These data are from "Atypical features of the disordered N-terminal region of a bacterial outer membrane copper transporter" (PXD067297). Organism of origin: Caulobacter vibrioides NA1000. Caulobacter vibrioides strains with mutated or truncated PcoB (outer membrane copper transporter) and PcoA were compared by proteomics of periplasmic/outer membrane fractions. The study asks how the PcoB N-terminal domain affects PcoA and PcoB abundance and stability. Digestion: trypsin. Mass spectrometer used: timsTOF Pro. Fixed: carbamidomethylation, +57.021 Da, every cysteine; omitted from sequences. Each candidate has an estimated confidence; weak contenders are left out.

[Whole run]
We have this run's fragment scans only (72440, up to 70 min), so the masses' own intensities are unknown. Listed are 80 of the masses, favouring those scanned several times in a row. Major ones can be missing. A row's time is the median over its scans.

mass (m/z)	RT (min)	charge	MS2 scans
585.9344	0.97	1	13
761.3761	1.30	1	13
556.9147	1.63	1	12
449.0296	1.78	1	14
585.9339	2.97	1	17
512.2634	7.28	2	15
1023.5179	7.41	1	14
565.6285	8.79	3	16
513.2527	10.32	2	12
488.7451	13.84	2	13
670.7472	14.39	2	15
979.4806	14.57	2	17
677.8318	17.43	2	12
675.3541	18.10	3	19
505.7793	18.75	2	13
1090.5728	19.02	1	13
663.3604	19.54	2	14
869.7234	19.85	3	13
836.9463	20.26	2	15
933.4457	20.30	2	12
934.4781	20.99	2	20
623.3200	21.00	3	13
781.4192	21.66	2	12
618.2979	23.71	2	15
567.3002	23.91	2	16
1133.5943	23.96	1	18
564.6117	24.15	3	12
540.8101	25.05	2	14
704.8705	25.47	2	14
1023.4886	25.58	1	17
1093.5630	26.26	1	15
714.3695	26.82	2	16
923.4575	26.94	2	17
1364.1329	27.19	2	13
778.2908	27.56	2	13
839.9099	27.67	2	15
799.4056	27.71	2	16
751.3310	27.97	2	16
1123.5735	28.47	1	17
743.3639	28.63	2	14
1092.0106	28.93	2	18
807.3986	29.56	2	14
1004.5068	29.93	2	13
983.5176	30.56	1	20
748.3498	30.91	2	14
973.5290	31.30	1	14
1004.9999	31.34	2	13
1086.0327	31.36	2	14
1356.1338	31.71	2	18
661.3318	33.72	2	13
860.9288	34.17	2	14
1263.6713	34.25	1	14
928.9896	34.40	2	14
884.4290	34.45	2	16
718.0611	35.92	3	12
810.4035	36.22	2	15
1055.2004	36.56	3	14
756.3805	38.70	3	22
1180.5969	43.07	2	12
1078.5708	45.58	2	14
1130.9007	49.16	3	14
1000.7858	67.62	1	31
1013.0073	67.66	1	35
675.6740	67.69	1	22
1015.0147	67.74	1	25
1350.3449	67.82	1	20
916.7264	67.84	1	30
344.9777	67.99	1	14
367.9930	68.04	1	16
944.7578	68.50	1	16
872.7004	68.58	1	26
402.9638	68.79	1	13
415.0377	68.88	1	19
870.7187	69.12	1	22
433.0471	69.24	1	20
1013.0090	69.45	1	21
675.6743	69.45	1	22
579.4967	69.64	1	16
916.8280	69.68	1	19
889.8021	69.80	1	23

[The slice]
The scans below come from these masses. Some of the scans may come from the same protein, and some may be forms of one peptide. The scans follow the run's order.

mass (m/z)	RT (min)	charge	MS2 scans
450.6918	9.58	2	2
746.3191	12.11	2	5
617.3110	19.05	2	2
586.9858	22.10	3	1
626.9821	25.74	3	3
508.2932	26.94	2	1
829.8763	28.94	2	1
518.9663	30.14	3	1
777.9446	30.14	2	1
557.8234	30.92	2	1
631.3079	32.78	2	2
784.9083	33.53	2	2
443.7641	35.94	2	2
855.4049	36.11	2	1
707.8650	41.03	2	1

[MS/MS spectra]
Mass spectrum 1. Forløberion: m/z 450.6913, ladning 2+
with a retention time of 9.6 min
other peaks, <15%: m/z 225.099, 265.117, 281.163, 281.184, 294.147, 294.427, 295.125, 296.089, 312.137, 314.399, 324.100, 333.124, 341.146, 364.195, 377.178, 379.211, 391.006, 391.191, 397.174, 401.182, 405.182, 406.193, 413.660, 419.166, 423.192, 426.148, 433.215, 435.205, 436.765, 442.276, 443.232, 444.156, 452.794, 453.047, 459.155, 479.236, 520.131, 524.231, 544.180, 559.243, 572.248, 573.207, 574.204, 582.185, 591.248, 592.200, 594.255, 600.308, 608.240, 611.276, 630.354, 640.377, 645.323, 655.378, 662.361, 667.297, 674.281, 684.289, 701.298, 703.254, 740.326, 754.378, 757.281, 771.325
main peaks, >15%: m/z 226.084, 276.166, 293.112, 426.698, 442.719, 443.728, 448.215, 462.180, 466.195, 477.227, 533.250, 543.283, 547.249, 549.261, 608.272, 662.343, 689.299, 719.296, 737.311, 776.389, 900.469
Fragment matches: nothing assigned
First choice: none found

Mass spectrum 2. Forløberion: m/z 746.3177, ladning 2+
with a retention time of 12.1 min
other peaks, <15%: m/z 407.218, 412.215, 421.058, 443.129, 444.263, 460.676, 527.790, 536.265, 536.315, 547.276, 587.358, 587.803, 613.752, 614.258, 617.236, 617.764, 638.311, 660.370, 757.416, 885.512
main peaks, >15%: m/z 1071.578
Fragment matches: nothing assigned
First choice: unidentified

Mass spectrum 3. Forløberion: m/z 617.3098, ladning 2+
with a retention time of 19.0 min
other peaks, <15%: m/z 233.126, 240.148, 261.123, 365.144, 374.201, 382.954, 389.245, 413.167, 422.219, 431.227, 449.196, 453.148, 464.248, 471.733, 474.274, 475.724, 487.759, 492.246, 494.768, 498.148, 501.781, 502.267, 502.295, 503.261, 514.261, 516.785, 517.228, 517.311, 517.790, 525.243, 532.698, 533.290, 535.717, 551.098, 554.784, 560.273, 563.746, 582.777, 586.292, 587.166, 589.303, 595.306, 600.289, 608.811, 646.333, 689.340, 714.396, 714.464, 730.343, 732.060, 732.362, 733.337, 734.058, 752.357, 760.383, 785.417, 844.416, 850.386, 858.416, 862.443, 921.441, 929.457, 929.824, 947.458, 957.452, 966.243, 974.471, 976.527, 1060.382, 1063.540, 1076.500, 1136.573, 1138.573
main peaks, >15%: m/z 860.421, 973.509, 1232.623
Fragment matches: y6 at 732.362, y7 +Q at 860.421, y8 +I at 973.509, y9 +Y at 1136.573, b2 +PY at 261.123, b3 +I at 374.201, b4 +Q at 502.267, b5 +S at 589.303, y4-NH3 at 514.261, y9-NH3++ at 560.273, a2 at 233.126, a4 at 474.274, prec-NH3++ at 608.811, int. YIQS at 492.246
First choice: PYIQSNNLER (very high)
From: TonB-dependent maltose outer membrane transporter malA (malA, A0A0H3C8W8)

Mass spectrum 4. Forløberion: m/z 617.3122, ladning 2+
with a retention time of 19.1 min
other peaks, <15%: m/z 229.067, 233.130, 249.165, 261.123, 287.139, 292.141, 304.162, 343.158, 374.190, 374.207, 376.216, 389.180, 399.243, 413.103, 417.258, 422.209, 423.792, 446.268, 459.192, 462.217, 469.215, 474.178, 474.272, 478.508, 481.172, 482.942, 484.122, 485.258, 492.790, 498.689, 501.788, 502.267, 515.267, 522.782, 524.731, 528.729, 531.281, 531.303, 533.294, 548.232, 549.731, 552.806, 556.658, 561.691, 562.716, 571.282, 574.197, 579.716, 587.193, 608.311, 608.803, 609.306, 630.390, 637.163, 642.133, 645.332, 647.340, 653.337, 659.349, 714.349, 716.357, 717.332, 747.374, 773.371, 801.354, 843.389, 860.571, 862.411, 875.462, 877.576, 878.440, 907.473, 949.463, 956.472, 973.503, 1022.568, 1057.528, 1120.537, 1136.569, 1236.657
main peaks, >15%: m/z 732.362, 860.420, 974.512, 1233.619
Same precursor as scan 3 and at about the same time. Recurring here: that scan's b2, b3, b4, y6, y7, y8 and y9.
Fragment matches: y2 +ER at 304.162, y5 +NNL at 645.332, y6 +S at 732.362, y7 +Q at 860.420, y8 +I at 973.503, y9 +Y at 1136.569, b2 +PY at 261.123, b3 +I at 374.207, b4 +Q at 502.267, y6-H2O at 714.349, y7-NH3 at 843.389, y8-NH3 at 956.472, b5-H2O at 571.282, a2 at 233.130, a4 at 474.272, prec-H2O++ at 608.311, prec-NH3++ at 608.803, prec at 1233.619, prec-NH3++ isotope at 609.306
First choice: PYIQSNNLER (very high)
From: TonB-dependent maltose outer membrane transporter malA (malA, A0A0H3C8W8)

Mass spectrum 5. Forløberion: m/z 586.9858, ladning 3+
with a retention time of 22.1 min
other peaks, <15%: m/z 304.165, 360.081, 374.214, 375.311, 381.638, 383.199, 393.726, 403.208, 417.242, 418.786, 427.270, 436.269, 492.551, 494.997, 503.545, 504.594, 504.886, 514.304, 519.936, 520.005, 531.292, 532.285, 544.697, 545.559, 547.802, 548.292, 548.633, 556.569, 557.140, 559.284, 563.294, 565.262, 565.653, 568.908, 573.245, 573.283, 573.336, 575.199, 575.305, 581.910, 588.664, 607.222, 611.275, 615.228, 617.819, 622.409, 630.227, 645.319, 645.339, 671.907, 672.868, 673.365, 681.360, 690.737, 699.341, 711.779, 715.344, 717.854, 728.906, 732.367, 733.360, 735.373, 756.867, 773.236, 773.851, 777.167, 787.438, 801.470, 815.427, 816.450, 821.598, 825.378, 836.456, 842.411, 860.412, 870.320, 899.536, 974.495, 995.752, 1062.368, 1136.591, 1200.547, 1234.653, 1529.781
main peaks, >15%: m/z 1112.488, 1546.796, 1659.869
Relative to scan 4, this peptide measures about 525.33 Da heavier. Recurring here: that scan's y2, y5, y6, y7 and y9. Shifted by that mass: that scan's b3 to 899.536 (b9 here).
Fragment matches: y2 +ER at 304.165, y3 +L at 417.242, y4 +N at 531.292, y5 +N at 645.339, y6 +S at 732.367, y7 +Q at 860.412, y9 +YI at 1136.591, y11++ +KP at 681.360, y14 +GGA at 1546.796, y15 +I at 1659.869, b8++ at 393.726, b9 +I at 899.536, b10++ +Q at 514.304, y6-NH3 at 715.344, y7-H2O at 842.411, y14-NH3 at 1529.781
First choice: VIGGAKPYIQSNNLER (very high)
From: TonB-dependent maltose outer membrane transporter malA (malA, A0A0H3C8W8)

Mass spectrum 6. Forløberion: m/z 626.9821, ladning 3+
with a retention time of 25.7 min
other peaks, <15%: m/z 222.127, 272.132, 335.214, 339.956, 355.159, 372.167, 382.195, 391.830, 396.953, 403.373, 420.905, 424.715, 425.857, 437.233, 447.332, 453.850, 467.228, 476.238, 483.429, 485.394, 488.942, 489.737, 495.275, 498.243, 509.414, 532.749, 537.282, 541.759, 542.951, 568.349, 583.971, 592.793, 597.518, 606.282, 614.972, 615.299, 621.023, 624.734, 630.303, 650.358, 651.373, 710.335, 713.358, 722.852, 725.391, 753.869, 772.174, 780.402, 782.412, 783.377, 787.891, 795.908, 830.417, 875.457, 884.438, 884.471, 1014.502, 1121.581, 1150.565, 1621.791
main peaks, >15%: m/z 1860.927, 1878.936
Fragment matches: y5 at 537.282, y6 +L at 650.358, y8 +SF at 884.471, y10 +HE at 1150.565, y14 at 1621.791, y15++ +K at 875.457, y15+++ at 583.971, b5 at 630.303, b8++ +VHE at 498.243, b9++ +S at 541.759, b10++ +F at 615.299, b13++ +LTF at 795.908, y3-NH3 at 272.132, y7-NH3 at 780.402, b3-H2O at 355.159, b7-H2O++ at 424.715, b8-NH3++ at 489.737, b9-H2O++ at 532.749, b10-H2O++ at 606.282, b12-H2O++ at 713.358, prec at 1878.936
First choice: EKDKEVHESFLTFGGR (very high)
From: TonB-dependent maltose outer membrane transporter malA (malA, A0A0H3C8W8)

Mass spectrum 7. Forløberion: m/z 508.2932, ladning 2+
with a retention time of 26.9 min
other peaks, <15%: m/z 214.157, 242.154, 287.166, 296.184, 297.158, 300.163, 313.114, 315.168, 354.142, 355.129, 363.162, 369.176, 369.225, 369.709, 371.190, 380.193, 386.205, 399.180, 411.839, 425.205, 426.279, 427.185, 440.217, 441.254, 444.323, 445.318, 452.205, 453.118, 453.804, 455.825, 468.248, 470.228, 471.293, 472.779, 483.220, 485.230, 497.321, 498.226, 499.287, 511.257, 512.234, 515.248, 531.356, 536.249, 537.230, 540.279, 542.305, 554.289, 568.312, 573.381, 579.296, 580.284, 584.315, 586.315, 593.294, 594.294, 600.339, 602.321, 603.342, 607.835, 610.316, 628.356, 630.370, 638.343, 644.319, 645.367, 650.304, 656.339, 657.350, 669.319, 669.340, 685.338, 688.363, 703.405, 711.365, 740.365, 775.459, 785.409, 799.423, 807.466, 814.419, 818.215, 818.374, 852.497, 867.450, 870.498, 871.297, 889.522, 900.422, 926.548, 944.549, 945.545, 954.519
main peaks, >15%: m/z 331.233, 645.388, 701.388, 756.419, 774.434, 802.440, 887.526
Fragment matches: y3 +ALK at 331.233, y4 +I at 444.323, y5 +S at 531.356, y6 +N at 645.388, y7 +E at 774.434, y8 +L at 887.526, y9 +G at 944.549, y9++ at 472.779, b3 +AGL at 242.154, b4 +E at 371.190, b5 +N at 485.230, b7 +SI at 685.338, y6-NH3 at 628.356, y7-H2O at 756.419, y8-NH3 at 870.498, y9-H2O at 926.548, a3 at 214.157, prec-H2O++ at 499.287, int. NSI-H2O at 297.158, int. NSI at 315.168, int. NSIA at 386.205, y9 isotope at 945.545
First choice: AGLENSIALK (low); or AGIENSIALK (low)
From: TonB-dependent maltose outer membrane transporter malA (malA, A0A0H3C8W8)

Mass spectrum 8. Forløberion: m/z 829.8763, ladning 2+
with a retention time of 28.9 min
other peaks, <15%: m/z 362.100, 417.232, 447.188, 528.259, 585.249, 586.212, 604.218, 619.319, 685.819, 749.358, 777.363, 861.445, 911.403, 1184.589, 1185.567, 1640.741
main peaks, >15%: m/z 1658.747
Fragment matches: y6 at 619.319, y8 +LE at 861.445, y10++ +GH at 528.259, y11 +E at 1184.589, b3 +MDD at 362.100, b5 +IE at 604.218, b8 +GHL at 911.403, b5-H2O at 586.212, b8-H2O++ at 447.188, prec at 1658.747
First choice: MDDIEGHLEMAGVNK (high)
From: DNA-directed RNA polymerase subunit beta (rpoB, B8GZW7)

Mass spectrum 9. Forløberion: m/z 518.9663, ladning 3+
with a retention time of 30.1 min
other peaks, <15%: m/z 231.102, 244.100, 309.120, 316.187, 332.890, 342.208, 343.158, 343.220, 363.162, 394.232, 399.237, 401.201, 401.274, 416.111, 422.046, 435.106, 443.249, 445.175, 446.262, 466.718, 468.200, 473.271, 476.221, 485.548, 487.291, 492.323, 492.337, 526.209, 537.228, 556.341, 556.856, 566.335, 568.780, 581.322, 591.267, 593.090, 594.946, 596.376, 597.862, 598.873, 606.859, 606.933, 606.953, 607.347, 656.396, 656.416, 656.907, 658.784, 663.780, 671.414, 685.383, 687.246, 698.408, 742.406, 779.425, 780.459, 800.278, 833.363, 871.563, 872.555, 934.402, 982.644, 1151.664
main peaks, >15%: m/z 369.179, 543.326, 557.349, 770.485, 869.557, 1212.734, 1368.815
Fragment matches: y5 at 543.326, y6 +K at 671.414, y7 +V at 770.485, y8 +V at 869.557, y9 +I at 982.644, y10++ +E at 556.341, y11 +T at 1212.734, y11++ at 606.859, y12++ +V at 656.396, y13 +G at 1368.815, b4 at 343.158, y11-H2O++ at 597.862, int. VTEI at 443.249
First choice: DAGVTEIVVKPVTAR (very high)
From: Single domain receiver protein CleC (cleC, A0A0H3CBT5)

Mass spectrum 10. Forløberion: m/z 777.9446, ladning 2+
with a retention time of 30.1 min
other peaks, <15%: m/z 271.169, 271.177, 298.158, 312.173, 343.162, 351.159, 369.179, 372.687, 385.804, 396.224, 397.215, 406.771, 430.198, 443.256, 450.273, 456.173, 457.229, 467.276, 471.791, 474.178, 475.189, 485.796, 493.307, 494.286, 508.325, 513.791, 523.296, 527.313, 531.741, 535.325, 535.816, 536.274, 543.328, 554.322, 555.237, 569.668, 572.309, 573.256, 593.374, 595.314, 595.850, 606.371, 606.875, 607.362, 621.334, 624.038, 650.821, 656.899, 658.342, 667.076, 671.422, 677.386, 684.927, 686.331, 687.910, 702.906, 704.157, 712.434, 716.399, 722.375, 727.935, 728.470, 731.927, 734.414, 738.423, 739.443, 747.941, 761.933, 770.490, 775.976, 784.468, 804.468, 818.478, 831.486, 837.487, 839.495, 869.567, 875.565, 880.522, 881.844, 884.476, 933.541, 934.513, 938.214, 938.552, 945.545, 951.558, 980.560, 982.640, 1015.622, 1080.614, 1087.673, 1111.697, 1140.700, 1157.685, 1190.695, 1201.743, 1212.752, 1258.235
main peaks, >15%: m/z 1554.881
Same neutral mass as scan 9, at another charge and at about the same time. The peaks in common include scan 9's b4, y5, y6, y7, y8, y9 and y11.
Fragment matches: y5 at 543.328, y6 +K at 671.422, y7 +V at 770.490, y8 +V at 869.567, y9 +I at 982.640, y10 +E at 1111.697, y11 +T at 1212.752, y11++ at 606.875, y13++ +GV at 684.927, b4 at 343.162, b6 +TE at 573.256, b7 +I at 686.331, b9 +VV at 884.476, b6-H2O at 555.237, b12-H2O at 1190.695, b12-H2O++ at 595.850, a7 at 658.342
First choice: DAGVTEIVVKPVTAR (very high)
From: Single domain receiver protein CleC (cleC, A0A0H3CBT5)

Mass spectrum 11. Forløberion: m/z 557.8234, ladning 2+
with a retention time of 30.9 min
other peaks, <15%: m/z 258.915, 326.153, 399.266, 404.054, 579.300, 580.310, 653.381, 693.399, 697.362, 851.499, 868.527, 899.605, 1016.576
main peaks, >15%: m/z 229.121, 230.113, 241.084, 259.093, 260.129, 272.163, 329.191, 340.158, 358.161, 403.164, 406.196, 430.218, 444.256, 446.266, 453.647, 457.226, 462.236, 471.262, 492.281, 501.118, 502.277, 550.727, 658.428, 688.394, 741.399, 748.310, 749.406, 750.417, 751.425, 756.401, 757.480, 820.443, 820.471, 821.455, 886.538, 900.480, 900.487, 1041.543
Fragment matches: y4 at 446.266, y6 +VI at 658.428, y7 +V at 757.480, y8 +E at 886.538, b2 +VE at 229.121, b3 +E at 358.161, b4 +V at 457.226, y8-H2O at 868.527
First choice: VEEVVITGIR (high)
From: TonB-dependent maltose outer membrane transporter malA (malA, A0A0H3C8W8)

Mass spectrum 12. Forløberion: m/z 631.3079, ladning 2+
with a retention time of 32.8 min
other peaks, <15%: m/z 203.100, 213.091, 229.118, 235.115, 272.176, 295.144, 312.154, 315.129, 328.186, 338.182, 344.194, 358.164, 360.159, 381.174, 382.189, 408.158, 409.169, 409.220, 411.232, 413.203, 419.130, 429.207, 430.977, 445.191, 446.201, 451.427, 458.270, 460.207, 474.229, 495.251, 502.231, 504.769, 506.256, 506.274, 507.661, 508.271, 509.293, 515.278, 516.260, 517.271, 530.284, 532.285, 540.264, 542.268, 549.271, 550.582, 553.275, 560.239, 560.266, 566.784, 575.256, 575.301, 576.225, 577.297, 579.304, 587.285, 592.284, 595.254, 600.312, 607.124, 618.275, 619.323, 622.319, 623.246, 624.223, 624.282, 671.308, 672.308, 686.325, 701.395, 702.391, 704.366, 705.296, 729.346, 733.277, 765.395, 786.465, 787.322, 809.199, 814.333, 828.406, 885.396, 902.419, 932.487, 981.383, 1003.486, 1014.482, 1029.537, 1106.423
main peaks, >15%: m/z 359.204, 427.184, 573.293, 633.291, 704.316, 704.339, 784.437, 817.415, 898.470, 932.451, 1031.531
Fragment matches: y2 +PR at 272.176, y3 +S at 359.204, y4 +V at 458.270, y5 +D at 573.293, y6 +M at 704.339, y7 +L at 817.415, y7++ at 409.220, y8 +D at 932.451, y9 +V at 1031.531, y9++ at 516.260, y10++ +T at 566.784, b4 at 445.191, y6-H2O at 686.325, y9-NH3 at 1014.482, b2-H2O at 213.091, b3-H2O at 312.154, b4-H2O at 427.184, b5-H2O at 540.264, b6-H2O at 671.308, b8-H2O at 885.396, a2 at 203.100, int. DL at 229.118, int. VDL at 328.186, int. DLM at 360.159
First choice: ETVDLMDVSPR (very high)
From: DNA-directed RNA polymerase subunit beta (rpoB, B8GZW7)

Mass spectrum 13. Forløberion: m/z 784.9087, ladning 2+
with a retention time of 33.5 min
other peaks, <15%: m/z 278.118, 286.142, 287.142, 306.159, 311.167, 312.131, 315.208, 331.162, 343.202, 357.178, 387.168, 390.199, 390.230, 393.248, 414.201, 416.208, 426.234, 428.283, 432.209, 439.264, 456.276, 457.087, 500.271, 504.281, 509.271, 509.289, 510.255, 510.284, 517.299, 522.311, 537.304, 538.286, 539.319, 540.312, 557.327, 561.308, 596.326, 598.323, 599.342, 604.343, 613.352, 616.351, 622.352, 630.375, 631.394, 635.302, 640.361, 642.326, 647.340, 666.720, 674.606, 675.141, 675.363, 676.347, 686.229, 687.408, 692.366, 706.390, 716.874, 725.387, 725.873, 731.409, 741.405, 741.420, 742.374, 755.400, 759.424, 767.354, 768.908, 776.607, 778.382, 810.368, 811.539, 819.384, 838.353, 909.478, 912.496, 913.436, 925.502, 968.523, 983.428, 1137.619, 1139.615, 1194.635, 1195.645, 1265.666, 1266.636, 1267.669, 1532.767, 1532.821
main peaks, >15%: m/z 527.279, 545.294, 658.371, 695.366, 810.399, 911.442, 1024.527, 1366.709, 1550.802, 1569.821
Fragment matches: y4 at 390.230, y5 +F at 537.304, y7 +GT at 695.366, y8 +N[Deamidated] at 810.399, y9 +T at 911.442, y10 +I at 1024.527, y11 +L at 1137.619, y12 +G at 1194.635, y13 +A at 1265.666, y14 +T at 1366.709, b5 at 432.209, b6 +L at 545.294, b7 +I at 658.371, b8 +T at 759.424, b13 at 1266.636, y14-NH3++ at 675.363, y15-H2O++ at 725.387, y15-NH3++ at 725.873, b3-H2O at 286.142, b4-H2O at 357.178, b5-H2O at 414.201, b6-H2O at 527.279, b7-H2O at 640.361, b8-H2O at 741.420, a6 at 517.299, int. TTAG at 331.162, y12 isotope at 1195.645
First choice: TTTAGLITN[Deamidated]GTFSGVK (very high)
From: TonB-dependent maltose outer membrane transporter malA (malA, A0A0H3C8W8)

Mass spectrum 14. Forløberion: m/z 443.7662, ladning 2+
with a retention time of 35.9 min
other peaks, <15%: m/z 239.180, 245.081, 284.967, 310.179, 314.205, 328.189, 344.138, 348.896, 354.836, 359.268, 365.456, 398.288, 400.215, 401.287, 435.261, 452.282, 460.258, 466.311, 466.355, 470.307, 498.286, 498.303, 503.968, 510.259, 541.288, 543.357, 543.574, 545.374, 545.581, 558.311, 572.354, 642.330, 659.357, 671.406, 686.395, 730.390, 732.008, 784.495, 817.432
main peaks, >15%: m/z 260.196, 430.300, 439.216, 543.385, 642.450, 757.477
Fragment matches: y2 +LK at 260.196, y3 +V at 359.268, y4 +A at 430.300, y5 +L at 543.385, y6 +V at 642.450, y7 +D at 757.477, b2 +ED at 245.081, b3 +V at 344.138, b4-H2O at 439.216, b5-H2O at 510.259, prec-NH3++ at 435.261
First choice: EDVLAVLK (very high)
From: DNA-directed RNA polymerase subunit beta (rpoB, B8GZW7)

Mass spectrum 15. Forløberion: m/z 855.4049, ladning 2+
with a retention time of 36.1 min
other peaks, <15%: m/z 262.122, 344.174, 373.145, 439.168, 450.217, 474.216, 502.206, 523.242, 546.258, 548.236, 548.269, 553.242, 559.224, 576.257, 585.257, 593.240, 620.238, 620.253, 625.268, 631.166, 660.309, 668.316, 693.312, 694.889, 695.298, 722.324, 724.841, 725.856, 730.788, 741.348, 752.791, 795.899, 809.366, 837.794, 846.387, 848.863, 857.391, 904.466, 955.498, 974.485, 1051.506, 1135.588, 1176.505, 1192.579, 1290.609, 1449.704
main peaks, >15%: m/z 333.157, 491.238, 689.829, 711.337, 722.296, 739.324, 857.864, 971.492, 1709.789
Fragment matches: y5 at 546.258, y6 +N at 660.309, y9 +PTI at 971.492, y13++ at 724.841, b2 +FN at 262.122, b3 +A at 333.157, b5 +WG at 576.257, b6 +Y at 739.324, b4-NH3 at 502.206, b5-NH3 at 559.224, b6-NH3 at 722.296
First choice: FNAWGYPTINAANDR (high)
From: TonB-dependent maltose outer membrane transporter malA (malA, A0A0H3C8W8)

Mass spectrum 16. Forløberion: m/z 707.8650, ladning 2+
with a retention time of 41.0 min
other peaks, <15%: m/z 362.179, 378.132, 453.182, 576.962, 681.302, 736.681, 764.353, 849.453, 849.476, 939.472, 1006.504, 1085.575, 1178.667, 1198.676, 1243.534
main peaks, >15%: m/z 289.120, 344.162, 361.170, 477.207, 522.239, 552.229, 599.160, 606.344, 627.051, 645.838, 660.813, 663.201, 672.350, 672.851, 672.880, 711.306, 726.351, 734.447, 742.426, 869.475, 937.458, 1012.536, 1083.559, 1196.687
Fragment matches: y6 at 734.447, y7 +D at 849.476, y8 +Y at 1012.536, y9 +A at 1083.559, y11++ +M[Oxidation]L at 672.350, b6 at 681.302, y11++ isotope at 672.851
First choice: AM[Oxidation]LAYDPTYLLK (high)
From: TonB-dependent maltose outer membrane transporter malA (malA, A0A0H3C8W8)

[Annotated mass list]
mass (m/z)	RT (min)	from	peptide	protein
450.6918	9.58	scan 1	unlabelled	-
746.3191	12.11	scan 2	unlabelled	-
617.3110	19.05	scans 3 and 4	PYIQSNNLER	malA
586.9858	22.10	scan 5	VIGGAKPYIQSNNLER	malA
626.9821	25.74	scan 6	EKDKEVHESFLTFGGR	malA
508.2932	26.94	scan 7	AGLENSIALK (I or L uncertain)	malA
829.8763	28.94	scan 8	MDDIEGHLEMAGVNK	rpoB
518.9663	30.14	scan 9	DAGVTEIVVKPVTAR	cleC
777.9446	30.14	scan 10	DAGVTEIVVKPVTAR	cleC
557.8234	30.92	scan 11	VEEVVITGIR	malA
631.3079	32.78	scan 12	ETVDLMDVSPR	rpoB
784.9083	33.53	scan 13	TTTAGLITN[Deamidated]GTFSGVK	malA
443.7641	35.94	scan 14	EDVLAVLK	rpoB
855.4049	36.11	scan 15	FNAWGYPTINAANDR	malA
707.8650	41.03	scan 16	AM[Oxidation]LAYDPTYLLK	malA

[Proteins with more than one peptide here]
- Scans 3, 4, 5, 6, 7, 11, 13, 15 and 16: 8 peptides of TonB-dependent maltose outer membrane transporter malA (malA, A0A0H3C8W8). These scans cover residues 44-63, 239-269, 320-335, 484-499 and 528-539 of its 921 residues.
- Scans 8, 12 and 14: 3 peptides of DNA-directed RNA polymerase subunit beta (rpoB, B8GZW7). These scans cover residues 431-438, 655-665 and 1206-1220 of its 1356 residues.